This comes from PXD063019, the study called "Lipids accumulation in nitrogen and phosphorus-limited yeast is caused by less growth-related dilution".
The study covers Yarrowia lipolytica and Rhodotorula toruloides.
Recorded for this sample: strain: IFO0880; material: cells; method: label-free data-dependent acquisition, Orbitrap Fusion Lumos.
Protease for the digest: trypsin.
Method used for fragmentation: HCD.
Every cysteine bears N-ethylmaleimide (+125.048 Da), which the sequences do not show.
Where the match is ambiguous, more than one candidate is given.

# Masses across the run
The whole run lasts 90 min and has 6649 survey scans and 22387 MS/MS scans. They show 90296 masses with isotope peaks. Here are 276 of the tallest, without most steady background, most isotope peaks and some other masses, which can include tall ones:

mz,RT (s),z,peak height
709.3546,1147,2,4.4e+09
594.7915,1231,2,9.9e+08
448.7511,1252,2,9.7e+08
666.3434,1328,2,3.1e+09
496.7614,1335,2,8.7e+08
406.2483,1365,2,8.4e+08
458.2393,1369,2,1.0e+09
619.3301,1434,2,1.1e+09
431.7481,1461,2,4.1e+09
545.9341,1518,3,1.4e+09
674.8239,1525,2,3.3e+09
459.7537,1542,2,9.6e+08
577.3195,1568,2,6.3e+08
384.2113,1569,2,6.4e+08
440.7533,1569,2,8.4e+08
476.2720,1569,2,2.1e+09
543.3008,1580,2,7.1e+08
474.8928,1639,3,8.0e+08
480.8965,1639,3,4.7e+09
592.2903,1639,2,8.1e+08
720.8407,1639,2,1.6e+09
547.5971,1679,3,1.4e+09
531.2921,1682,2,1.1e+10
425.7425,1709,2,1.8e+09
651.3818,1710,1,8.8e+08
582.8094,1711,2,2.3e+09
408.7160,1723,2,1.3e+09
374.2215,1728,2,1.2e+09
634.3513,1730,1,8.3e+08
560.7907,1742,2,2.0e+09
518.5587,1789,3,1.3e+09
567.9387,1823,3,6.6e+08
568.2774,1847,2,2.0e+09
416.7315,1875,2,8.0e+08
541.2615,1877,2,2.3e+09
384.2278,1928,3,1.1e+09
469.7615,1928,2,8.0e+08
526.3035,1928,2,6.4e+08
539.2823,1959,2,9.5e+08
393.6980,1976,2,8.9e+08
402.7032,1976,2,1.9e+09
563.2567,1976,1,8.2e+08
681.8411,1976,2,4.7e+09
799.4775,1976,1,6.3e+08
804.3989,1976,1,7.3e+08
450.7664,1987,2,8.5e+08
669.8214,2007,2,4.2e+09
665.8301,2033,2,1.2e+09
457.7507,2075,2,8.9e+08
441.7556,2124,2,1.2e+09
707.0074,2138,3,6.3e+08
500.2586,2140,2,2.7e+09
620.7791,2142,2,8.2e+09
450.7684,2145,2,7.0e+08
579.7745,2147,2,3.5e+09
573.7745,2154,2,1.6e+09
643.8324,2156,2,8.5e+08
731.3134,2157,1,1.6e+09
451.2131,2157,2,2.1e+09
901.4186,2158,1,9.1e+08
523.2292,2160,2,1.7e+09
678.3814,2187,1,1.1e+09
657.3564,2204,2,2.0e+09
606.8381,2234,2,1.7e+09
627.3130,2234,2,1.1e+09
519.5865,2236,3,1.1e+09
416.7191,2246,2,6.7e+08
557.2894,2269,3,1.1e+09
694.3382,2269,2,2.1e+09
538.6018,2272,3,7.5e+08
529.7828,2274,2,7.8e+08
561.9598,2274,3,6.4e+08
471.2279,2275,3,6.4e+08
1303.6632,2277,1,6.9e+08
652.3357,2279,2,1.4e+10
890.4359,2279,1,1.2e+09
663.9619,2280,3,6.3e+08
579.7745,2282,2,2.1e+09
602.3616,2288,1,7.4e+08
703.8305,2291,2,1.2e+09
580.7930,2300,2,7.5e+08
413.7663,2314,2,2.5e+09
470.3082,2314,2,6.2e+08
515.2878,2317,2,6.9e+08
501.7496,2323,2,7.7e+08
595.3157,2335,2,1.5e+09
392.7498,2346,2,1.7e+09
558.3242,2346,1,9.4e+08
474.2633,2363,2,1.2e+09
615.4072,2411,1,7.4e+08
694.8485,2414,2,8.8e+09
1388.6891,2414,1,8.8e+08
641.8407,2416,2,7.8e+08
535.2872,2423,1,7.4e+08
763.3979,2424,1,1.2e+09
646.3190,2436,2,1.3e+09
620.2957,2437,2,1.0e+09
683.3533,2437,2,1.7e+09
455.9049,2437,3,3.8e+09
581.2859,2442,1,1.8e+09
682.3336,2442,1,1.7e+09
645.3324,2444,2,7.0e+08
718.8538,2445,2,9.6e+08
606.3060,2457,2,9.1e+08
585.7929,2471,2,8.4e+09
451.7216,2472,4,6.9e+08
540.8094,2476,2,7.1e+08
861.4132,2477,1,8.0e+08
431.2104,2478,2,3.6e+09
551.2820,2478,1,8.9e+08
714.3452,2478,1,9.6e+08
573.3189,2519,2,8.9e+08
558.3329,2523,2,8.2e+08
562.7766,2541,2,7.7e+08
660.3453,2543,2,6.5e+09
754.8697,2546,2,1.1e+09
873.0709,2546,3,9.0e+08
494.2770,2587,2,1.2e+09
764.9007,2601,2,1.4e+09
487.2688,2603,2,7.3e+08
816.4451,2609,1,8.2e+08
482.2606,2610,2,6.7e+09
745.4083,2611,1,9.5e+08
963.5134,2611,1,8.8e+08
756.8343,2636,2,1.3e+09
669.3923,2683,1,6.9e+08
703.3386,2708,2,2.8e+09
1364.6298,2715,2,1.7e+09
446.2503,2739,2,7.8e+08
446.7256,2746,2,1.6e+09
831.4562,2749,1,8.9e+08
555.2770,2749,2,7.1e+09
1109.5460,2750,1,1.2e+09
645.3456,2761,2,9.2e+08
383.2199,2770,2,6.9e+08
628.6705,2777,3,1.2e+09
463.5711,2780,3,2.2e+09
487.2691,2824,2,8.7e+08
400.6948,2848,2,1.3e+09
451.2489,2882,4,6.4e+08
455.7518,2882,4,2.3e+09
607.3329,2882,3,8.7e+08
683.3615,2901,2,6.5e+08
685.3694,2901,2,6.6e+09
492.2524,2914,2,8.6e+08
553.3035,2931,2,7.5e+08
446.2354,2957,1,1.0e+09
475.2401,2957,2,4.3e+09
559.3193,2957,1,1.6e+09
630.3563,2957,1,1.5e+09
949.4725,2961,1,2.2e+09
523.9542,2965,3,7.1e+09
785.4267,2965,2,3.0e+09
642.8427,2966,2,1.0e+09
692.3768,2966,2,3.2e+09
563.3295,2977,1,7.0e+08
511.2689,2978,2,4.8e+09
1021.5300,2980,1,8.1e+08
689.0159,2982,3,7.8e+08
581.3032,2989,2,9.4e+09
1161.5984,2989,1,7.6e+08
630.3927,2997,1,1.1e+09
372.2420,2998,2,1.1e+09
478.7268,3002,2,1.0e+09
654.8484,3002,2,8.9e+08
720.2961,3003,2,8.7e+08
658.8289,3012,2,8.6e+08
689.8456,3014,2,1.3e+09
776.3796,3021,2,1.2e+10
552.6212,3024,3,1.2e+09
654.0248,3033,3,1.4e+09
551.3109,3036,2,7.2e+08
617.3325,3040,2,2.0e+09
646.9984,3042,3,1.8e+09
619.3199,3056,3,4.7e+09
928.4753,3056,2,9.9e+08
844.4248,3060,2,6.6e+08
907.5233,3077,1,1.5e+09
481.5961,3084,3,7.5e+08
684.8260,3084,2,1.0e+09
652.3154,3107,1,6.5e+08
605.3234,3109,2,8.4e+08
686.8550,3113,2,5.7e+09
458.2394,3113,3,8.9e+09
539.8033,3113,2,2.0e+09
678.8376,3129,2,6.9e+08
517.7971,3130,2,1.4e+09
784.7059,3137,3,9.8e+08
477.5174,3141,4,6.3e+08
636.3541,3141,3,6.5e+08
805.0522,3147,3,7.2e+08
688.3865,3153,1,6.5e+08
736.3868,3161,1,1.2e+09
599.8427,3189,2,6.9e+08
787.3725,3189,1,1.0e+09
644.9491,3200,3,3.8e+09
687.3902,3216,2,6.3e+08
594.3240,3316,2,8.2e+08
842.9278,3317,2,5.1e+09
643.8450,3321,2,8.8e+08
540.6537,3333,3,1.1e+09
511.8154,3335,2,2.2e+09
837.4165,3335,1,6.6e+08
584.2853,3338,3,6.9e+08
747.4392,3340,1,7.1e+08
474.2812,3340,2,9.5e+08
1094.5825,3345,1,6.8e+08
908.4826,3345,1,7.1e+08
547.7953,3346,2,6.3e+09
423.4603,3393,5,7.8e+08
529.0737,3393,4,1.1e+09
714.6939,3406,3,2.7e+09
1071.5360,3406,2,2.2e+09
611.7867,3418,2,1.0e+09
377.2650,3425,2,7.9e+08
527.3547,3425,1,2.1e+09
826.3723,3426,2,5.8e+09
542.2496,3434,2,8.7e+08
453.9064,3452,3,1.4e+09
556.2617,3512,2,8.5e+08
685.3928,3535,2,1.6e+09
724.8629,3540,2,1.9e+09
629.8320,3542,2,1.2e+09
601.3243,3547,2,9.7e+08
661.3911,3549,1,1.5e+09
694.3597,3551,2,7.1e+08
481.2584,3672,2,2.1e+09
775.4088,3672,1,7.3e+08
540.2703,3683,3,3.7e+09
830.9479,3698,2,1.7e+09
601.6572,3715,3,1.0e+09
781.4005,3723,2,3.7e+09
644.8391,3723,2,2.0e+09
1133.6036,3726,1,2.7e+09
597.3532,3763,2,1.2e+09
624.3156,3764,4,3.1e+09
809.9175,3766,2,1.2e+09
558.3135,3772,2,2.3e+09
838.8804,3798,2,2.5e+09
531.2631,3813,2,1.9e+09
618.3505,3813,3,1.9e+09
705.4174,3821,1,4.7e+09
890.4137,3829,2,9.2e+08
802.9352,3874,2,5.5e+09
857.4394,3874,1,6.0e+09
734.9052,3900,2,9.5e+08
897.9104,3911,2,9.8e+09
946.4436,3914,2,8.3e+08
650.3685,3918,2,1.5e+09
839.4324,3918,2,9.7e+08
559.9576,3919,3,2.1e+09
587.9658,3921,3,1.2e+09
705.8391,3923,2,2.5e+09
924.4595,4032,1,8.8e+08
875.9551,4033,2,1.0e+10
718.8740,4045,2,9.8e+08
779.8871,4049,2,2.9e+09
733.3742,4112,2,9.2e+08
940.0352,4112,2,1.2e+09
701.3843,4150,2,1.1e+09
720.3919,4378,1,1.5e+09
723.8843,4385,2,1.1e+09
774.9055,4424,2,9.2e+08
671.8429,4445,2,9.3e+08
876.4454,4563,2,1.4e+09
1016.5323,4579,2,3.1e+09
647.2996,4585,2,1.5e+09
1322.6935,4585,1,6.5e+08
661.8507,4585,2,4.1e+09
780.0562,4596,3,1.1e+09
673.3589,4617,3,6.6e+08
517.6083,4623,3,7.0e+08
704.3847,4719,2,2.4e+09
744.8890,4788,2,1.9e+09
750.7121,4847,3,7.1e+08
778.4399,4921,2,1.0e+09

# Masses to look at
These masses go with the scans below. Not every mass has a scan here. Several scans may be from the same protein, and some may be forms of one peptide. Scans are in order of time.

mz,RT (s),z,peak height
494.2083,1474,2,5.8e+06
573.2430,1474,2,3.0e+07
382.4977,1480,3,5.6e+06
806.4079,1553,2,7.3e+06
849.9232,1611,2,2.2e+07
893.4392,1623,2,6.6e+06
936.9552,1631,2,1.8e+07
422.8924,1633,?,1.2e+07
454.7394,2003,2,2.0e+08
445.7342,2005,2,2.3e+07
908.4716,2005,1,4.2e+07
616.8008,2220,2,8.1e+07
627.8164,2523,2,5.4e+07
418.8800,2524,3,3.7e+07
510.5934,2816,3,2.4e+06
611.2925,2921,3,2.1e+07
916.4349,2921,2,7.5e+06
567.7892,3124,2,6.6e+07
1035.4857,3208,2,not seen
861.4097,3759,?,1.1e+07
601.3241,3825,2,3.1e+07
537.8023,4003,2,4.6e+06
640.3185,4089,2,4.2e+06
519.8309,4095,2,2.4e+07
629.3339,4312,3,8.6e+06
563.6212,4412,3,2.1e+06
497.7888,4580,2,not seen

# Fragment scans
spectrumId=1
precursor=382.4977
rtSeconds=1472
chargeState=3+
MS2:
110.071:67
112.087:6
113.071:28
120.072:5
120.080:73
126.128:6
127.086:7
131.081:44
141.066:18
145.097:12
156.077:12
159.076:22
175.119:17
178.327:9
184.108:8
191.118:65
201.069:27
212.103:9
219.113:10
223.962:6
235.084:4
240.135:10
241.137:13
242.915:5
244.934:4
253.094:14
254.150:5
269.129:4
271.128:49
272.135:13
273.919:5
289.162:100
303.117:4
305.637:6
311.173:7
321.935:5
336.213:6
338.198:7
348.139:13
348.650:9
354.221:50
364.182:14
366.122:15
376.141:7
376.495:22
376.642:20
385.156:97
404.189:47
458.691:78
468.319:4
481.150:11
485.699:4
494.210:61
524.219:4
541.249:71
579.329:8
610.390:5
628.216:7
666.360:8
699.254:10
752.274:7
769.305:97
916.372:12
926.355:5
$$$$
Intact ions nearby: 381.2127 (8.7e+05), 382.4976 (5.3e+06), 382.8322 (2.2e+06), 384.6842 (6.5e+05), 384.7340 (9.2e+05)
Identified fragments:
y1: 175.119
y2: 289.162
y3: 404.189
y4: 541.249
y4²⁺: 271.128
y5: 769.305
y5²⁺: 385.156
y6: 916.372
y6²⁺: 458.691
y7²⁺: 494.210
b2: 159.076
y2-NH3: 272.135
y4-NH3: 524.219
y5-NH3: 752.274
y5-NH3²⁺: 376.642
y7-NH3²⁺: 485.699
b2-H2O: 141.066
b3-H2O: 212.103
a2: 131.081
precursor-H2O³⁺: 376.495
internal AF-CO: 191.118
internal AF: 219.113
internal HD: 253.094
internal CH: 366.122
internal CHD: 481.150
internal FCHD: 628.216
imm. H: 110.071
imm. R-NH3: 112.087
imm. F: 120.080
Proposed peptides:
1) GTAFCHDNR, probability 0.99

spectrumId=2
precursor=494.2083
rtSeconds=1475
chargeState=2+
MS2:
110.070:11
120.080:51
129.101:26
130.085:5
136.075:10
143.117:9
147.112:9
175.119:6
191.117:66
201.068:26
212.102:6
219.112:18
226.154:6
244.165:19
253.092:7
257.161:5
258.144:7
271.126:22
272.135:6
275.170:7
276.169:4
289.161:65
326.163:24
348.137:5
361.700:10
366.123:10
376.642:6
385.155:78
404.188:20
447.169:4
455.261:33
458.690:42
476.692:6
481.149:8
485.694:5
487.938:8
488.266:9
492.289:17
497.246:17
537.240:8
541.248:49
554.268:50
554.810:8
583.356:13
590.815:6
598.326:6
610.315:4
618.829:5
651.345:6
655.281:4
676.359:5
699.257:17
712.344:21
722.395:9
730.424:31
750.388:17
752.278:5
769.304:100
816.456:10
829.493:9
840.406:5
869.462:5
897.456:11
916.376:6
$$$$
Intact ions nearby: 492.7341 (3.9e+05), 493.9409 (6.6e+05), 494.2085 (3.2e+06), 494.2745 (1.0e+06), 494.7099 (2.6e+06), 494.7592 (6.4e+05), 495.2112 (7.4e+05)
Relative to scan 1, this peptide measures about 158.07 Da lighter. The peaks in common include scan 1's y2, y3, y4, y4²⁺, y5, y5²⁺, y6 and y6²⁺.
Identified fragments:
y1: 175.119
y2: 289.161
y3: 404.188
y4: 541.248
y4²⁺: 271.126
y5: 769.304
y5²⁺: 385.155
y6: 916.376
y6²⁺: 458.690
b2: 219.112
b3: 447.169
b5: 699.257
y2-NH3: 272.135
y5-NH3: 752.278
y5-NH3²⁺: 376.642
a2: 191.117
precursor-NH3²⁺: 485.694
internal HD: 253.092
internal CH: 366.123
internal CHD: 481.149
imm. H: 110.070
imm. F: 120.080
Proposed peptides:
1) AFCHDNR, probability 0.99

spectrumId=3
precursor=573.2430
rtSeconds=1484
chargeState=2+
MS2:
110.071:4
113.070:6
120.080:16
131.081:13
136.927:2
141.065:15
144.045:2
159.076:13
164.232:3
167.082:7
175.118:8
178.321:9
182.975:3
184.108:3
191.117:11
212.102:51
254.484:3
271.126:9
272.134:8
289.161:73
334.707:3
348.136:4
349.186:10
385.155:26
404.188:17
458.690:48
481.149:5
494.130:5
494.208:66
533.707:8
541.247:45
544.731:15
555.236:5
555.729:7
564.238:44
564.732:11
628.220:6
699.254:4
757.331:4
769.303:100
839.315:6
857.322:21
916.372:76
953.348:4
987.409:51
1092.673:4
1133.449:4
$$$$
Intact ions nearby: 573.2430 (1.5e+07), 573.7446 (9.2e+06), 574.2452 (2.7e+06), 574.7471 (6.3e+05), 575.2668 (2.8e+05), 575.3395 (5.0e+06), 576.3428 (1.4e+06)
The same neutral mass as scan 1, in a different charge state and at about the same time. The peaks in common include that scan's y3, y4, y4²⁺, y5, y5²⁺, y6, y6²⁺ and y7²⁺.
Identified fragments:
y1: 175.118
y2: 289.161
y3: 404.188
y4: 541.247
y4²⁺: 271.126
y5: 769.303
y5²⁺: 385.155
y6: 916.372
y6²⁺: 458.690
y7: 987.409
y7²⁺: 494.208
y8²⁺: 544.731
b2: 159.076
b7: 857.322
y2-NH3: 272.134
b2-H2O: 141.065
b3-H2O: 212.102
b7-H2O: 839.315
b8-H2O: 953.348
a2: 131.081
precursor-H2O²⁺: 564.238
precursor-NH3²⁺: 564.732
internal CHD: 481.149
internal FCHD: 628.220
imm. H: 110.071
imm. F: 120.080
Proposed peptides:
1) GTAFCHDNR, probability 0.99

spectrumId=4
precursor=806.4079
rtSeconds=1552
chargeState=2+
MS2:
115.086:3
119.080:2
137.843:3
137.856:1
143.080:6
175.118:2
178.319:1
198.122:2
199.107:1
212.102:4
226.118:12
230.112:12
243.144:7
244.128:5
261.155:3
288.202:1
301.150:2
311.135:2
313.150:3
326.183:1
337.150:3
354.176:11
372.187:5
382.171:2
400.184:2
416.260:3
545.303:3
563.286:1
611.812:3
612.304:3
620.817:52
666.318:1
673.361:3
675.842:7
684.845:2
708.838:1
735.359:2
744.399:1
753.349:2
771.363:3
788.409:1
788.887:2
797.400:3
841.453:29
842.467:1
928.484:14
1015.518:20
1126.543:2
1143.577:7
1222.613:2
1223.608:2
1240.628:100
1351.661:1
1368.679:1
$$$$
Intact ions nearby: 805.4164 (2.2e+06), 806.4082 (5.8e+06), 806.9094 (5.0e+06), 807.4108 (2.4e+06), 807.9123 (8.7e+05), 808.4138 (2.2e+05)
Identified fragments:
y1: 175.118
y2: 288.202
y3: 416.260
y4: 545.303
y5: 673.361
y6: 744.399
y7: 841.453
y8: 928.484
y9: 1015.518
y10: 1143.577
y11: 1240.628
y11²⁺: 620.817
y12: 1368.679
y12²⁺: 684.845
b2: 143.080
b3: 244.128
b4: 372.187
b8: 771.363
y10-NH3: 1126.543
y10-H2O²⁺: 563.286
y11-H2O: 1222.613
y11-NH3: 1223.608
y11-H2O²⁺: 611.812
y11-NH3²⁺: 612.304
y12-NH3: 1351.661
y12-H2O²⁺: 675.842
b3-H2O: 226.118
b4-H2O: 354.176
b7-H2O: 666.318
b8-H2O: 753.349
a2: 115.086
precursor-H2O²⁺: 797.400
internal TQ-H2O: 212.102
internal TQ: 230.112
internal ATQ: 301.150
internal PQS: 313.150
internal PQSS: 400.184
Proposed peptides:
1) AATQPQSSPAQEQLR, probability 0.99

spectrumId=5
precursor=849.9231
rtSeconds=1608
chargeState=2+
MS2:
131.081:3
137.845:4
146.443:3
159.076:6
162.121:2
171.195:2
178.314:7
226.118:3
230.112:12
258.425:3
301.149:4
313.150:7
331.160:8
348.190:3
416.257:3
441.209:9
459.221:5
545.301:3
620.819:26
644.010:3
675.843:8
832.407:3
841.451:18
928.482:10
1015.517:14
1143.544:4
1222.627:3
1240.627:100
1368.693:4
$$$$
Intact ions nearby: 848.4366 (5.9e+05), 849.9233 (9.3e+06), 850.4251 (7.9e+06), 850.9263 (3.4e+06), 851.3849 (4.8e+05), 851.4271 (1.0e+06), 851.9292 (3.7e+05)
Against scan 4, this peptide measures about 87.03 Da heavier. Shared peaks include scan 4's y3, y4, y7, y8, y9, y11, y11²⁺ and y12. Moved by the same mass: that scan's b2 to 230.112 (b3 here), b3 to 331.160 (b4 here), b4 to 459.221 (b5 here).
Identified fragments:
y3: 416.257
y4: 545.301
y7: 841.451
y8: 928.482
y9: 1015.517
y11: 1240.627
y11²⁺: 620.819
y12: 1368.693
b2: 159.076
b3: 230.112
b4: 331.160
b5: 459.221
y11-H2O: 1222.627
y12-H2O²⁺: 675.843
b4-H2O: 313.150
b5-H2O: 441.209
a2: 131.081
internal QP: 226.118
internal ATQ: 301.149
Proposed peptides:
1) SAATQPQSSPAQEQLR, probability 0.99

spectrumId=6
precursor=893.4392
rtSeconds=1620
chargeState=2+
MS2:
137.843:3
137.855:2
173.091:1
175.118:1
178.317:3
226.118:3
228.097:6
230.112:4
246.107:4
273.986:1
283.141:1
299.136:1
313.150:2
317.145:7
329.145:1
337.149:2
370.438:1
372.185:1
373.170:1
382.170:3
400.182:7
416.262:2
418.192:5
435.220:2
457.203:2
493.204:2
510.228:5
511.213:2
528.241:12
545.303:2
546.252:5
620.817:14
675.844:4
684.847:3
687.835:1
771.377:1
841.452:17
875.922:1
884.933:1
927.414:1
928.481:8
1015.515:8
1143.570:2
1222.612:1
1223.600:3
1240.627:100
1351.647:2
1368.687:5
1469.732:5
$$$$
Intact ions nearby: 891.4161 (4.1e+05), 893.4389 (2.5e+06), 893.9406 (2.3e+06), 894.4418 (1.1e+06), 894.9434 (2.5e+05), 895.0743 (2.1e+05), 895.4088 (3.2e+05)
Against scan 5, the neutral mass is about 87.03 Da heavier. Shared peaks include that scan's y3, y4, y7, y8, y9, y11, y11²⁺ and y12. Moved by the same mass: scan 5's b2 to 246.107 (b3 here), b3 to 317.145 (b4 here), b4 to 418.192 (b5 here), b5 to 546.252 (b6 here).
Identified fragments:
y1: 175.118
y3: 416.262
y4: 545.303
y7: 841.452
y8: 928.481
y9: 1015.515
y10: 1143.570
y11: 1240.627
y11²⁺: 620.817
y12: 1368.687
y12²⁺: 684.847
y13: 1469.732
b3: 246.107
b4: 317.145
b5: 418.192
b6: 546.252
y11-H2O: 1222.612
y11-NH3: 1223.600
y12-NH3: 1351.647
y12-H2O²⁺: 675.844
b3-H2O: 228.097
b4-H2O: 299.136
b5-H2O: 400.182
b6-H2O: 528.241
b10-H2O: 927.414
precursor-NH3²⁺: 884.933
internal AT: 173.091
internal QP: 226.118
internal TQ: 230.112
internal PQS: 313.150
internal AQE: 329.145
internal AATQ: 372.185
internal AQEQ: 457.203
Proposed peptides:
1) SSAATQPQSSPAQEQLR, probability 0.99

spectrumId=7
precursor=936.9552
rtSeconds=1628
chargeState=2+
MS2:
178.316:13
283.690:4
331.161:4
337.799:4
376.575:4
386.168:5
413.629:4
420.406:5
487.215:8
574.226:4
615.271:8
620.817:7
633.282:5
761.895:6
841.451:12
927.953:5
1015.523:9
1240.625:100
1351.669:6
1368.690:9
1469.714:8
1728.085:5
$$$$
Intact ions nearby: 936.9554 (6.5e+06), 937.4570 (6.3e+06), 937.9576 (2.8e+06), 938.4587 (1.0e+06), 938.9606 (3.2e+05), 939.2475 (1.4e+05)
Relative to scan 6, this peptide measures about 87.03 Da heavier. Shared peaks include scan 6's y7, y9, y11, y11²⁺ and y12. Shifted by that mass: that scan's b6 to 633.282 (b7 here).
Identified fragments:
y7: 841.451
y9: 1015.523
y11: 1240.625
y11²⁺: 620.817
y12: 1368.690
b7: 633.282
y12-NH3: 1351.669
b5-H2O: 386.168
b6-H2O: 487.215
b7-H2O: 615.271
precursor-H2O²⁺: 927.953
internal SAAT: 331.161
Proposed peptides:
1) SSSAATQPQSSPAQEQLR, probability 0.90

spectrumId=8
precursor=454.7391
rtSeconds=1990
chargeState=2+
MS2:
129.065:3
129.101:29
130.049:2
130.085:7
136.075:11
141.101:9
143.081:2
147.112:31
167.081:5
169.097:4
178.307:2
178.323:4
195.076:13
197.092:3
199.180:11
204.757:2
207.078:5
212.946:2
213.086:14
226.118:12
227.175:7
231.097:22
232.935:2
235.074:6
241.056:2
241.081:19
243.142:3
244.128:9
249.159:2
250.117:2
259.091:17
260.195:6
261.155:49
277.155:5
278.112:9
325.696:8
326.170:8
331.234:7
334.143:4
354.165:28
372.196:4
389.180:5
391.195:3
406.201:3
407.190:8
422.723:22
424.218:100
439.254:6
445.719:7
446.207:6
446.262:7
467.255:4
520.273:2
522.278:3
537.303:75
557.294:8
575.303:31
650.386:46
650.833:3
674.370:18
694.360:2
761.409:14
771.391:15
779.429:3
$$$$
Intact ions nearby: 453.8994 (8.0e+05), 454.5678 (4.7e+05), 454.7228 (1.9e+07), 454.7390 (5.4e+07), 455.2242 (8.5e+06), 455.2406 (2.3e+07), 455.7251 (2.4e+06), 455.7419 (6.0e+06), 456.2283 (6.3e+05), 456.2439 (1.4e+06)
Identified fragments:
y1: 147.112
y2: 261.155
y3: 424.218
y4: 537.303
y5: 650.386
y5²⁺: 325.696
y6: 779.429
b2: 259.091
y1-H2O: 129.101
y1-NH3: 130.085
y2-NH3: 244.128
y3-NH3: 407.190
y4-NH3: 520.273
b2-H2O: 241.081
b3-H2O: 354.165
a2: 231.097
internal LL-CO: 199.180
internal LL: 227.175
internal LY-CO: 249.159
internal YN-CO: 250.117
internal LY: 277.155
internal YN: 278.112
internal LYN: 391.195
imm. Y: 136.075
Proposed peptides:
1) EELLYNK, probability 0.99
Probable second peptide in the scan: M[+15.9949]SVEDALK (2+), giving b2 235.074, y2 260.195, y3 331.234, b3 334.143, y4 446.262, y5 575.303, y6 674.370

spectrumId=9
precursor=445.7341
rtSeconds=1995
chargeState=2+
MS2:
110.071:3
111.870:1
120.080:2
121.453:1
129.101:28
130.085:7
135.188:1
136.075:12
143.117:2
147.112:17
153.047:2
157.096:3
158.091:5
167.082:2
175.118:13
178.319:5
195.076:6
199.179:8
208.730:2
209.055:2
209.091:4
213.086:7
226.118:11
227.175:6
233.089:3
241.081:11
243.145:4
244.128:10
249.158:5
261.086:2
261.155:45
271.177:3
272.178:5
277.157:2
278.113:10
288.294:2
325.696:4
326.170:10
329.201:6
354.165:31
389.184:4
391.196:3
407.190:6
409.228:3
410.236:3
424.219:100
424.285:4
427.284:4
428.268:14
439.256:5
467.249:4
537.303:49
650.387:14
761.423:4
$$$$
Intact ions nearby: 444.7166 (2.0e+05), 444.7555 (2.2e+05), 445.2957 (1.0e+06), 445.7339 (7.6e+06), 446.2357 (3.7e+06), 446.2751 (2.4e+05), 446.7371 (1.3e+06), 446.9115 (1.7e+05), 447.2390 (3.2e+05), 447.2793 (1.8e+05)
Relative to scan 8, the neutral mass is about 18.01 Da lighter. Shared peaks include scan 8's y1, y2, y3, y4, y5 and y5²⁺. Shifted by that mass: scan 8's b2 to 241.081, y6 to 761.423.
Identified fragments:
y1: 147.112
y2: 261.155
y3: 424.219
y4: 537.303
y5: 650.387
y5²⁺: 325.696
y6: 761.423
b2: 241.081
b3: 354.165
b4: 467.249
y1-H2O: 129.101
y1-NH3: 130.085
y2-H2O: 243.145
y2-NH3: 244.128
y3-NH3: 407.190
a2: 213.086
a3: 326.170
a4: 439.256
internal LL-CO: 199.179
internal LL: 227.175
internal YN: 278.113
internal LYN: 391.196
imm. Y: 136.075
Proposed peptides:
1) EE[-18.0106]LLYNK, probability 0.55
2) E[-18.0106]ELLYNK, probability 0.35
These differ only in where the modification sits.

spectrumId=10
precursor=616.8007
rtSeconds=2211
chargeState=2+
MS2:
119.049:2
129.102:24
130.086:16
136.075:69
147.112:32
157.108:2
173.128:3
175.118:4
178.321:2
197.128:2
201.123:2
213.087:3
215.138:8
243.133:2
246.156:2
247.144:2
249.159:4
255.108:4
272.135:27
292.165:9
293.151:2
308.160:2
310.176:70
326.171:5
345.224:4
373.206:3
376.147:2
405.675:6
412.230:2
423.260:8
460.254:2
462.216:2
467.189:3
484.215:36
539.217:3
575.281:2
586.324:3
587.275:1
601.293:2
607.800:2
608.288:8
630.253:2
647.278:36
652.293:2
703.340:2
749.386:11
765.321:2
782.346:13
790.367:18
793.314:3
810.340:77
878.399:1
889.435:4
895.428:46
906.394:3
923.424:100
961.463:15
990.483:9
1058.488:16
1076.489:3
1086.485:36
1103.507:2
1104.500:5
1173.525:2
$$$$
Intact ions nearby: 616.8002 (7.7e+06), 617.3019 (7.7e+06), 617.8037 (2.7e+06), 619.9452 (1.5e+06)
Identified fragments:
y1: 147.112
y2: 310.176
y3: 423.260
y4: 586.324
y5: 749.386
y7: 961.463
y8: 1076.489
b2: 272.135
b4: 484.215
b5: 647.278
b6: 810.340
b6²⁺: 405.675
b7: 923.424
b7²⁺: 462.216
b8: 1086.485
y1-H2O: 129.102
y1-NH3: 130.086
y2-H2O: 292.165
y2-NH3: 293.151
y8-H2O: 1058.488
b2-NH3: 255.108
b4-NH3: 467.189
b5-NH3: 630.253
b6-NH3: 793.314
b7-NH3: 906.394
a6: 782.346
a7: 895.428
precursor-H2O²⁺: 607.800
precursor-NH3²⁺: 608.288
internal DP: 213.087
internal PDY: 376.147
internal PDYY: 539.217
internal PDYYI: 652.293
imm. Y: 136.075
Proposed peptides:
1) RDPDYYIYK, probability 0.99

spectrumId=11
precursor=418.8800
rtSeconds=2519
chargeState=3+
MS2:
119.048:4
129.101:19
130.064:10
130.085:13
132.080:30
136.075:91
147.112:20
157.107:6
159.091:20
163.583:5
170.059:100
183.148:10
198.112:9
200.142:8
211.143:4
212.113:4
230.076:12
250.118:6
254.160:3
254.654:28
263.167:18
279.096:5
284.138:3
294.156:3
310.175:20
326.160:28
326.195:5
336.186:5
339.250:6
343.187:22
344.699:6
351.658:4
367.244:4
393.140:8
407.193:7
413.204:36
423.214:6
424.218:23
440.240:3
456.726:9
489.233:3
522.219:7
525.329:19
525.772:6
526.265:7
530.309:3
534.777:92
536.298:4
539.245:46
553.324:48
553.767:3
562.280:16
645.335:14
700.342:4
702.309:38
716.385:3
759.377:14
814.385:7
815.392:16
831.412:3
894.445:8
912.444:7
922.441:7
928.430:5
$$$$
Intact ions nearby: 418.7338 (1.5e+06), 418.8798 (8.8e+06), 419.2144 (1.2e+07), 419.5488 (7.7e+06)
Identified fragments:
y1: 147.112
y2: 310.175
y3: 424.218
y4: 539.245
y5: 702.309
y5²⁺: 351.658
y6: 815.392
y7: 912.444
y7²⁺: 456.726
y8²⁺: 534.777
b2: 343.187
b3: 440.240
b4: 553.324
b5: 716.385
b6: 831.412
y1-H2O: 129.101
y1-NH3: 130.085
y3-NH3: 407.193
y4-NH3: 522.219
y8-H2O²⁺: 525.772
y8-NH3²⁺: 526.265
b2-NH3: 326.160
b2-NH3²⁺: 163.583
b3-NH3: 423.214
b3-NH3²⁺: 212.113
b4-NH3: 536.298
b6-NH3: 814.385
b7-NH3: 928.430
a4: 525.329
precursor-NH3³⁺: 413.204
internal PL-CO: 183.148
internal PL: 211.143
internal DN: 230.076
internal RP: 254.160
internal YD: 279.096
internal RPL: 367.244
internal YDN: 393.140
internal PLYD: 489.233
internal RPLY: 530.309
imm. Y: 136.075
imm. W: 159.091
Proposed peptides:
1) WRPLYDNYK, probability 0.99

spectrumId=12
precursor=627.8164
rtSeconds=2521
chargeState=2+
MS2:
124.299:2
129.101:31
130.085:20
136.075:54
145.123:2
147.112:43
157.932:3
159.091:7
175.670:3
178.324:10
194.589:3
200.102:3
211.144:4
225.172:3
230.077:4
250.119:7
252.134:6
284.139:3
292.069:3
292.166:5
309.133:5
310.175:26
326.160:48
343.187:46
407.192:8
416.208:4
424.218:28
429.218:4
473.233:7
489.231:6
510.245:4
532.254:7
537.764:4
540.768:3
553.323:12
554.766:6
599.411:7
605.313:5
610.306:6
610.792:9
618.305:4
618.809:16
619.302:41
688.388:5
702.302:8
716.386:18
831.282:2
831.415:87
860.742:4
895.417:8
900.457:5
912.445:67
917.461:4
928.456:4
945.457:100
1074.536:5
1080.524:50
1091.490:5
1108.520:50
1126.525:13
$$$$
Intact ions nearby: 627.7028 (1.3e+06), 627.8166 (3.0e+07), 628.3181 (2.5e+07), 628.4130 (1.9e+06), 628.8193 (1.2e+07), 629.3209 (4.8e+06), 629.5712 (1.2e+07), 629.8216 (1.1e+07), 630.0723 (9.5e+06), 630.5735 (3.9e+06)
The same neutral mass as scan 11, at another charge and at about the same time. Recurring here: scan 11's b4, b5, b6, y1, y2, y3, y5 and y7.
Identified fragments:
y1: 147.112
y2: 310.175
y3: 424.218
y5: 702.302
y7: 912.445
b2: 343.187
b4: 553.323
b5: 716.386
b6: 831.415
b6²⁺: 416.208
b7: 945.457
b7²⁺: 473.233
b8: 1108.520
b8²⁺: 554.766
y1-H2O: 129.101
y1-NH3: 130.085
y2-H2O: 292.166
y3-NH3: 407.192
y7-NH3: 895.417
b2-NH3: 326.160
b8-NH3: 1091.490
a5: 688.388
a7: 917.461
a8: 1080.524
precursor-H2O²⁺: 618.809
precursor-NH3²⁺: 619.302
internal PL: 211.144
internal DN: 230.077
internal PLYD: 489.231
imm. Y: 136.075
imm. W: 159.091
Proposed peptides:
1) WRPLYDNYK, probability 0.99

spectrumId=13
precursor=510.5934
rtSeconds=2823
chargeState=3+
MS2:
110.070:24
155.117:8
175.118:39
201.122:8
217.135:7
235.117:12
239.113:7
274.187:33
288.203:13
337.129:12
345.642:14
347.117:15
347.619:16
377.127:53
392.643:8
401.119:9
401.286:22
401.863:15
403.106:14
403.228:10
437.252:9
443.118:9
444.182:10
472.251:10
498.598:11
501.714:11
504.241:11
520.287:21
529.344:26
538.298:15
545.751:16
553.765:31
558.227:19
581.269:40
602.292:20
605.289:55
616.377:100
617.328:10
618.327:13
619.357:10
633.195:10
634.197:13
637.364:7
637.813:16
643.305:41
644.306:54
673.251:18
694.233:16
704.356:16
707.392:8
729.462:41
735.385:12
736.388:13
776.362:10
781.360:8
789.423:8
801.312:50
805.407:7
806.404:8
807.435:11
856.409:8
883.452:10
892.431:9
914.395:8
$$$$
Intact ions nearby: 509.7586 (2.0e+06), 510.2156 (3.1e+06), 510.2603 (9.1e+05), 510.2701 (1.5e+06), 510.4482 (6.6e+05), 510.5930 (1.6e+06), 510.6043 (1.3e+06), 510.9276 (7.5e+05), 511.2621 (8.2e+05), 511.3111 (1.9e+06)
Identified fragments:
y1: 175.118
y2: 288.203
y3: 401.286
y4: 529.344
y5: 616.377
y6: 729.462
b4: 444.182
b5: 558.227
b6: 673.251
b6²⁺: 337.129
b7: 801.312
b8: 914.395
b7-NH3²⁺: 392.643
Proposed peptides:
1) GRDN[+0.9840]NDQLSQIIR, probability 0.85
2) GRDNN[+0.9840]DQLSQIIR, probability 0.10
These differ only in where the modification sits.

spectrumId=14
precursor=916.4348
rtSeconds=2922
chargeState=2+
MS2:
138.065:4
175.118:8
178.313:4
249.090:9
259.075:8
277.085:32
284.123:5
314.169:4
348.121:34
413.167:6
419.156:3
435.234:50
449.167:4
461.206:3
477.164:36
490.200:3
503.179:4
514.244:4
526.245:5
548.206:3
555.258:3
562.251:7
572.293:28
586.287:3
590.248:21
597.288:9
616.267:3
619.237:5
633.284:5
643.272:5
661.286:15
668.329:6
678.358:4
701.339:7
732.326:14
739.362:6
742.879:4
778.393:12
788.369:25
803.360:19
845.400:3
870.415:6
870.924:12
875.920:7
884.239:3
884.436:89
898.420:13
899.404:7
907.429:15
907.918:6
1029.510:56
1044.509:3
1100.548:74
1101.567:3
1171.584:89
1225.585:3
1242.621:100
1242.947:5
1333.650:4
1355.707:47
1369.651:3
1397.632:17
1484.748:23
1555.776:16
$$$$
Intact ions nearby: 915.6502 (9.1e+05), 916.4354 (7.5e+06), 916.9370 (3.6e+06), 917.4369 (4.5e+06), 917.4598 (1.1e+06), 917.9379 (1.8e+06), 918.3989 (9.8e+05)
Identified fragments:
y1: 175.118
y3: 435.234
y4: 572.293
y5: 701.339
y6: 788.369
y8: 1029.510
y9: 1100.548
y10: 1171.584
y11: 1242.621
y12: 1355.707
y12²⁺: 678.358
y13: 1484.748
y13²⁺: 742.879
y14: 1555.776
y14²⁺: 778.393
b2: 277.085
b3: 348.121
b4: 477.164
b5: 590.248
b6: 661.286
b7: 732.326
b8: 803.360
b10: 1044.509
b13: 1397.632
y7-NH3: 899.404
y11-NH3: 1225.585
b2-H2O: 259.075
b3-CH4SO: 284.123
b4-CH4SO: 413.167
b6-CH4SO: 597.288
b6-H2O: 643.272
b8-CH4SO: 739.362
a2: 249.090
a4: 449.167
a5: 562.251
precursor-CH4SO²⁺: 884.436
precursor-H2O²⁺: 907.429
precursor-NH3²⁺: 907.918
internal AEL: 314.169
Proposed peptides:
1) M[+15.9949]EAELAAAIQSEHPYR, probability 0.99

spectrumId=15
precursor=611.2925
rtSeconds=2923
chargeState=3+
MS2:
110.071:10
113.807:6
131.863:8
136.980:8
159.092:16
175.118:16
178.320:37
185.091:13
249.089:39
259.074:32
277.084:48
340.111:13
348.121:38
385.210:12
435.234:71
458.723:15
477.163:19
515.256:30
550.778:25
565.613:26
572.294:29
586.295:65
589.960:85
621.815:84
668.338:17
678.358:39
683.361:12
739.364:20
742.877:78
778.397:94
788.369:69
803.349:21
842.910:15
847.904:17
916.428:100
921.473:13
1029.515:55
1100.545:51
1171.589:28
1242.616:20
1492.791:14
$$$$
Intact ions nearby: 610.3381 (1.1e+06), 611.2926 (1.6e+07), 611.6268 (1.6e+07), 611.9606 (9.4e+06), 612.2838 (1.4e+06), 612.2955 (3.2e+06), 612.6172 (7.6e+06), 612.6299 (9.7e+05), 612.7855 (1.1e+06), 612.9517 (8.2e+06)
Same neutral mass as scan 14, at another charge and at about the same time. Shared peaks include that scan's y6, y8, y9, y10, y11, y12²⁺, y13²⁺ and y14²⁺.
Identified fragments:
y1: 175.118
y3: 435.234
y4: 572.294
y6: 788.369
y7²⁺: 458.723
y8: 1029.515
y8²⁺: 515.256
y9: 1100.545
y9²⁺: 550.778
y10: 1171.589
y10²⁺: 586.295
y11: 1242.616
y11²⁺: 621.815
y12²⁺: 678.358
y13²⁺: 742.877
y14²⁺: 778.397
y15²⁺: 842.910
b2: 277.084
b3: 348.121
b4: 477.163
b8: 803.349
b9: 916.428
b2-H2O: 259.074
b8-CH4SO: 739.364
a2: 249.089
precursor-CH4SO³⁺: 589.960
internal AELA: 385.210
imm. H: 110.071
Proposed peptides:
1) M[+15.9949]EAELAAAIQSEHPYR, probability 0.99

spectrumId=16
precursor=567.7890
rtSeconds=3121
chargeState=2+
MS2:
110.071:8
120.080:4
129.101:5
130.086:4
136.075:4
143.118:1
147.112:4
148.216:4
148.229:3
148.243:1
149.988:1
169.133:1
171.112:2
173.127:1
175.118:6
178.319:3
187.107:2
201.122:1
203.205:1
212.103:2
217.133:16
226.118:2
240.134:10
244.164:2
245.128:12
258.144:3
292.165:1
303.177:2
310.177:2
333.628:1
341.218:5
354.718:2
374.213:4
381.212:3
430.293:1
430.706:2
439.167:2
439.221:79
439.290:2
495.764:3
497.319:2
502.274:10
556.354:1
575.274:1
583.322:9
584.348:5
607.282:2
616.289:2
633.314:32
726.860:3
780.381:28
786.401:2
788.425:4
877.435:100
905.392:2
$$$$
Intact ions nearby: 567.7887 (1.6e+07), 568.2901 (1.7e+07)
Identified fragments:
y1: 175.118
y2: 303.177
y3: 374.213
y6: 780.381
y7: 877.435
y7²⁺: 439.221
y8²⁺: 495.764
b3: 258.144
b5: 502.274
b6: 633.314
y5-NH3: 616.289
y7-NH3²⁺: 430.706
b3-H2O: 240.134
internal SI-CO: 173.127
internal SI: 201.122
internal PF-CO: 217.133
internal PF: 245.128
imm. F: 120.080
Proposed peptides:
1) GSIPFMQAQR, probability 0.99

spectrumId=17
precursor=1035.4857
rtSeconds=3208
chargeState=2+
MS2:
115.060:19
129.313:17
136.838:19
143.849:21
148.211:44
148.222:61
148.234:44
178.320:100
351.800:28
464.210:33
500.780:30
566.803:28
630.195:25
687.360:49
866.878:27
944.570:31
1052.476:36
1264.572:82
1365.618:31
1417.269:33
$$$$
Identified fragments:
y7: 687.360
y10: 1052.476
y12: 1264.572
y13: 1365.618
b4: 464.210
Proposed peptides:
1) YQTAIQTPDYSN[+0.9840]GPSALDK, probability 0.85
2) none of these, probability 0.15

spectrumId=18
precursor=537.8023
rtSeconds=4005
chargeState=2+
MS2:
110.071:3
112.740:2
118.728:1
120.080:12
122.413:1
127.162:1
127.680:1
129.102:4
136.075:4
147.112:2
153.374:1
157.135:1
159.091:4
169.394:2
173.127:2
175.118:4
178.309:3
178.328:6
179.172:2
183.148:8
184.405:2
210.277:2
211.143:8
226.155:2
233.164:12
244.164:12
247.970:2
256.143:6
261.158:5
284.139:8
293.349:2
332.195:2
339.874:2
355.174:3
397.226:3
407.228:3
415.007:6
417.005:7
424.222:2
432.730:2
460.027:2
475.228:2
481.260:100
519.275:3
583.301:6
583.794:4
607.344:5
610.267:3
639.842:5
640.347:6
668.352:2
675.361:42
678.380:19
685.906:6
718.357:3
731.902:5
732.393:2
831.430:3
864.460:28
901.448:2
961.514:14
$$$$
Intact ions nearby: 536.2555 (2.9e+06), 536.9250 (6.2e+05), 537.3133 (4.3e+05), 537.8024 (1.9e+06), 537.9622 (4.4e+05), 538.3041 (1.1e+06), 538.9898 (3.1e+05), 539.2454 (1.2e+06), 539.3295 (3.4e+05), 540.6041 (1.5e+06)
Identified fragments:
y1: 147.112
y2: 244.164
y3: 407.228
y5: 607.344
y6: 678.380
y7: 864.460
y7²⁺: 432.730
y8: 961.514
y8²⁺: 481.260
b2: 211.143
b3: 397.226
b7: 831.430
y1-H2O: 129.102
y2-H2O: 226.155
y7-NH3²⁺: 424.222
a2: 183.148
internal PW-CO: 256.143
internal PW: 284.139
internal PWA: 355.174
internal PWASLY: 718.357
imm. Y: 136.075
imm. W: 159.091
Proposed peptides:
1) IPWASLYPK, probability 0.99

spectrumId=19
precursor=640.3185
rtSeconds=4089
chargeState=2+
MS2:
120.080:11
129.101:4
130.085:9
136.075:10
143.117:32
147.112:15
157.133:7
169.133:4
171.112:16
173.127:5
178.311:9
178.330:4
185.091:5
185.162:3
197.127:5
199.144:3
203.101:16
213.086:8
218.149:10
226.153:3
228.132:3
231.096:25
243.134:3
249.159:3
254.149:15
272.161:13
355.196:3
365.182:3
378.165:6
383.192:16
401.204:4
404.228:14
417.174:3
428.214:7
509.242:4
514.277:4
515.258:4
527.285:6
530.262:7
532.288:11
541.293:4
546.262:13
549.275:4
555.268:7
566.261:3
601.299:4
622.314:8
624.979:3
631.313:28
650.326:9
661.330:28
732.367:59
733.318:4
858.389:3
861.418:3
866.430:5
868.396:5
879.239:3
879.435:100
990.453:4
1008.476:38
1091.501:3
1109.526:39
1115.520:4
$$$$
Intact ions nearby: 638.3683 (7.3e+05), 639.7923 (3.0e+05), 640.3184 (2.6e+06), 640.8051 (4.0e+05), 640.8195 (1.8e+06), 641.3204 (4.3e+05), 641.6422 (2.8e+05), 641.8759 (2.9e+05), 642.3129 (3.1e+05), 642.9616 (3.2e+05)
Identified fragments:
y1: 147.112
y2: 218.149
y3: 404.228
y4: 532.288
y5: 661.330
y6: 732.367
y7: 879.435
y8: 1008.476
y9: 1109.526
y9²⁺: 555.268
b2: 171.112
b3: 272.161
b4: 401.204
y1-H2O: 129.101
y1-NH3: 130.085
y4-H2O: 514.277
y4-NH3: 515.258
y7-H2O: 861.418
y9-H2O²⁺: 546.262
b3-H2O: 254.149
b4-H2O: 383.192
b5-H2O: 530.262
b6-H2O: 601.299
b8-H2O: 858.389
b10-H2O: 1115.520
a2: 143.117
precursor-H2O²⁺: 631.313
internal TE-CO: 203.101
internal TE-H2O: 213.086
internal TE: 231.096
internal TEF: 378.165
imm. F: 120.080
Proposed peptides:
1) GLTEFAEQWAK, probability 0.99

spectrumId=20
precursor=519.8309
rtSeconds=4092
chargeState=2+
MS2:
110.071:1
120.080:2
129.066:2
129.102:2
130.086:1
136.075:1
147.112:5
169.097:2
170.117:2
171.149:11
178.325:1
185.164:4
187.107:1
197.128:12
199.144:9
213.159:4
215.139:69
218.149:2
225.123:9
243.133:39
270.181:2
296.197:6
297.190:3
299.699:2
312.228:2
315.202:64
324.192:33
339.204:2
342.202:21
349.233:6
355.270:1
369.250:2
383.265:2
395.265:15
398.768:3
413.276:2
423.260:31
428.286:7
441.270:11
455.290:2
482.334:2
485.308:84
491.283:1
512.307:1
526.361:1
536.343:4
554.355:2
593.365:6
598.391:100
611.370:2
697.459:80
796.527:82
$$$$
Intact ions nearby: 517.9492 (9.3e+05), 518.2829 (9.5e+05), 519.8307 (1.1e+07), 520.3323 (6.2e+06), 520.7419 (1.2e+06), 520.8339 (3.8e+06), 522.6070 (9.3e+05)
Identified fragments:
y1: 147.112
y2: 218.149
y3: 315.202
y4: 428.286
y5: 485.308
y6: 598.391
y6²⁺: 299.699
y7: 697.459
y7²⁺: 349.233
y8: 796.527
y8²⁺: 398.768
b2: 243.133
b3: 342.202
b4: 441.270
b5: 554.355
b6: 611.370
y1-H2O: 129.102
y1-NH3: 130.086
y3-H2O: 297.190
b2-H2O: 225.123
b3-H2O: 324.192
b4-H2O: 423.260
b5-H2O: 536.343
b6-H2O: 593.365
a2: 215.139
a4: 413.276
a5: 526.361
internal PA: 169.097
internal VV-CO: 171.149
internal IV-CO: 185.164
internal VV: 199.144
internal IV: 213.159
internal VLG: 270.181
internal IVV: 312.228
internal GLPA: 339.204
internal VVLG: 369.250
internal VLGL: 383.265
Proposed peptides:
1) EIVVLGLPAK, probability 0.99

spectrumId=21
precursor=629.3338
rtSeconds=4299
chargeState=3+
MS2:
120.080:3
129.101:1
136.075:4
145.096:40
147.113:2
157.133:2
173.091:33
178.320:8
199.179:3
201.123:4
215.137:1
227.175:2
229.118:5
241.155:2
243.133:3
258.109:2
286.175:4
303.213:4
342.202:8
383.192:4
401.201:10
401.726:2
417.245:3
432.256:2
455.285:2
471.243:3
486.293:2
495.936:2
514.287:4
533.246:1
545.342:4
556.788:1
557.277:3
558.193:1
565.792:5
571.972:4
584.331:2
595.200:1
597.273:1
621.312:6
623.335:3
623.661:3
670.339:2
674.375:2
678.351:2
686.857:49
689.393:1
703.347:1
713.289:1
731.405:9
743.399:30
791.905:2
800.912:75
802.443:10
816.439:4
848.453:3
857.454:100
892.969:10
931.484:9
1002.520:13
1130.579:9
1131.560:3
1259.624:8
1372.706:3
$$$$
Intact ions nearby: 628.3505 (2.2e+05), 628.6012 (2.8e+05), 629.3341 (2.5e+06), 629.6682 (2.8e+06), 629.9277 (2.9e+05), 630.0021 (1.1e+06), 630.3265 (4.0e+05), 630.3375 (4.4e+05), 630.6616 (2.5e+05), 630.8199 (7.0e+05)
Identified fragments:
y1: 147.113
y2: 303.213
y3: 432.256
y4: 545.342
y6: 731.405
y7: 802.443
y7²⁺: 401.726
y8: 931.484
y9: 1002.520
y10: 1130.579
y10²⁺: 565.792
y11: 1259.624
y12: 1372.706
y12²⁺: 686.857
y13²⁺: 743.399
y14²⁺: 800.912
y15²⁺: 857.454
y15³⁺: 571.972
y16²⁺: 892.969
b2: 173.091
b3: 286.175
b4: 401.201
b5: 514.287
y1-H2O: 129.101
y10-H2O²⁺: 556.788
y10-NH3²⁺: 557.277
y11-H2O²⁺: 621.312
y14-H2O²⁺: 791.905
y15-H2O²⁺: 848.453
b4-H2O: 383.192
a2: 145.096
a5: 486.293
precursor-H2O³⁺: 623.335
precursor-NH3³⁺: 623.661
internal IL-CO: 199.179
internal LD-CO: 201.123
internal LE-CO: 215.137
internal IL: 227.175
internal LD: 229.118
internal LE: 243.133
internal EQ: 258.109
internal LDI: 342.202
internal LDIL: 455.285
internal DILE: 471.243
Proposed peptides:
1) TALDILEQAEAGEIERK, probability 0.99

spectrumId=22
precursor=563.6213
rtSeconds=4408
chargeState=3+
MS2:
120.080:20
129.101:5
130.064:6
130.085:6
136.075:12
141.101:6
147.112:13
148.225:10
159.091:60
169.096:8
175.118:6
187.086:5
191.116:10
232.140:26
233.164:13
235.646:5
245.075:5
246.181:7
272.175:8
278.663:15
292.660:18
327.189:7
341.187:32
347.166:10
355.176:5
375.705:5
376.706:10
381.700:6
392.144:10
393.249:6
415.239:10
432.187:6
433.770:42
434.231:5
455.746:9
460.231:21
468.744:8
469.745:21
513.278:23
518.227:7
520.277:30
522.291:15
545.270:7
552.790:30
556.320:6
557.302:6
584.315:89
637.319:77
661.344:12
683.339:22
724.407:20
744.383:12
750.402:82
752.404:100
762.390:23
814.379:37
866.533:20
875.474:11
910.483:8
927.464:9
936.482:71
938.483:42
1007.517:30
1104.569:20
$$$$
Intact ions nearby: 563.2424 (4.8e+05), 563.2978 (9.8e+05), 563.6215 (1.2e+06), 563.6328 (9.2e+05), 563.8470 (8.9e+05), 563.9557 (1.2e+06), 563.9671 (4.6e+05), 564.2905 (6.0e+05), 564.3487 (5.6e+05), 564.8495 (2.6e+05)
Identified fragments:
y1: 147.112
y4: 520.277
y5: 683.339
y6: 814.379
y7: 927.464
b5: 661.344
b6: 762.390
b6²⁺: 381.700
b7: 875.474
y1-H2O: 129.101
y1-NH3: 130.085
b6-H2O: 744.383
imm. F: 120.080
imm. Y: 136.075
Proposed peptides:
1) FRPPYTIMYPFEK, probability 0.99

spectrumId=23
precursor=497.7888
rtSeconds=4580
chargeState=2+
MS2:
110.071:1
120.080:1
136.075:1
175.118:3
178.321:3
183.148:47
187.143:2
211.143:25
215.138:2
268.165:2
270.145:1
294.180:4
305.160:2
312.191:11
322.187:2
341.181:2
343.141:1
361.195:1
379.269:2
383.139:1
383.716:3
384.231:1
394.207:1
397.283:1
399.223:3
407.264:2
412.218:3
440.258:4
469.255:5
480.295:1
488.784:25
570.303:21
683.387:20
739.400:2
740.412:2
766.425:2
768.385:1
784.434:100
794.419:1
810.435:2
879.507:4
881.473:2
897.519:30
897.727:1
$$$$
Identified fragments:
y1: 175.118
y2: 322.187
y3: 469.255
y4: 570.303
y5: 683.387
y6: 784.434
y7: 897.519
b2: 211.143
b3: 312.191
y2-NH3: 305.160
y6-H2O: 766.425
y6-H2O²⁺: 383.716
y7-H2O: 879.507
y7-H2O²⁺: 440.258
b3-H2O: 294.180
b4-H2O: 407.264
a2: 183.148
precursor-H2O²⁺: 488.784
internal LT-CO: 187.143
internal LT: 215.138
imm. F: 120.080
Proposed peptides:
1) PLTITFFR, probability 0.99

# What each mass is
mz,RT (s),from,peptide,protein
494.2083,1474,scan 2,AFCHDNR,cyclin-dependent kinase (A0A0K3CJ54)
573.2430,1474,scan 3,GTAFCHDNR,cyclin-dependent kinase (A0A0K3CJ54)
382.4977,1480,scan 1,GTAFCHDNR,cyclin-dependent kinase (A0A0K3CJ54)
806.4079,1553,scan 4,AATQPQSSPAQEQLR,cyclin-dependent kinase (A0A0K3CJ54)
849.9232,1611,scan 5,SAATQPQSSPAQEQLR,cyclin-dependent kinase (A0A0K3CJ54)
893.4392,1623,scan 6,SSAATQPQSSPAQEQLR,cyclin-dependent kinase (A0A0K3CJ54)
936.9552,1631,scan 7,SSSAATQPQSSPAQEQLR,cyclin-dependent kinase (A0A0K3CJ54)
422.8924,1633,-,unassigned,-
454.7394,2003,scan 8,EELLYNK,4Fe-4S ferredoxin-type domain-containing protein (A0A2T0A5H5)
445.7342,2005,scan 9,EE[-18.0106]LLYNK (site uncertain),4Fe-4S ferredoxin-type domain-containing protein (A0A2T0A5H5)
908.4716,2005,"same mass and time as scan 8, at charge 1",EELLYNK,4Fe-4S ferredoxin-type domain-containing protein (A0A2T0A5H5)
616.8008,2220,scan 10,RDPDYYIYK,Glucosidase 2 subunit beta (A0A0K3CMZ7)
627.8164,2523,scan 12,WRPLYDNYK,Glucosidase 2 subunit beta (A0A0K3CMZ7)
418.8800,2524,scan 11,WRPLYDNYK,Glucosidase 2 subunit beta (A0A0K3CMZ7)
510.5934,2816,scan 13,GRDN[+0.9840]NDQLSQIIR (site uncertain),cyclin-dependent kinase (A0A0K3CJ54)
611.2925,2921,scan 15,M[+15.9949]EAELAAAIQSEHPYR,4Fe-4S ferredoxin-type domain-containing protein (A0A2T0A5H5)
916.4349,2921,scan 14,M[+15.9949]EAELAAAIQSEHPYR,4Fe-4S ferredoxin-type domain-containing protein (A0A2T0A5H5)
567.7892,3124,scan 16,GSIPFMQAQR,Glucosidase 2 subunit beta (A0A0K3CMZ7)
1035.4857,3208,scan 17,YQTAIQTPDYSN[+0.9840]GPSALDK,4Fe-4S ferredoxin-type domain-containing protein (A0A2T0A5H5)
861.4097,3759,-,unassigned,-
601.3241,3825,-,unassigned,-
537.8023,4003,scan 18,IPWASLYPK,cyclin-dependent kinase (A0A0K3CJ54)
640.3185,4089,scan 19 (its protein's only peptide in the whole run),GLTEFAEQWAK,ATP-dependent DNA helicase CHL1 (A0A061BA60) (rests on one peptide)
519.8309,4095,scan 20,EIVVLGLPAK,Glucosidase 2 subunit beta (A0A0K3CMZ7)
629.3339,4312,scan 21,TALDILEQAEAGEIERK,Glucosidase 2 subunit beta (A0A0K3CMZ7)
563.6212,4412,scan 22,FRPPYTIMYPFEK,4Fe-4S ferredoxin-type domain-containing protein (A0A2T0A5H5)
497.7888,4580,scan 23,PLTITFFR,Glucosidase 2 subunit beta (A0A0K3CMZ7)

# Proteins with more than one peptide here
- Scans 1, 2, 3, 4, 5, 6, 7, 13 and 18: 8 peptides of cyclin-dependent kinase (FGENESH: predicted gene_8.398, A0A0K3CJ54). These scans cover residues 113-121, 204-216, 247-255 and 288-305 of its 328 residues.
- Scans 8, 9, 14, 15, 17 and 22: 4 peptides of 4Fe-4S ferredoxin-type domain-containing protein (AAT19DRAFT_15973, A0A2T0A5H5). These scans cover residues 59-77, 99-111, 202-208 and 218-233 of its 233 residues.
- Scans 10, 11, 12, 16, 20, 21 and 23: 6 peptides of Glucosidase 2 subunit beta (FGENESH: predicted gene_12.93, A0A0K3CMZ7). These scans cover residues 173-180, 319-328, 502-510, 938-947, 1136-1152 and 1301-1309 of its 1499 residues.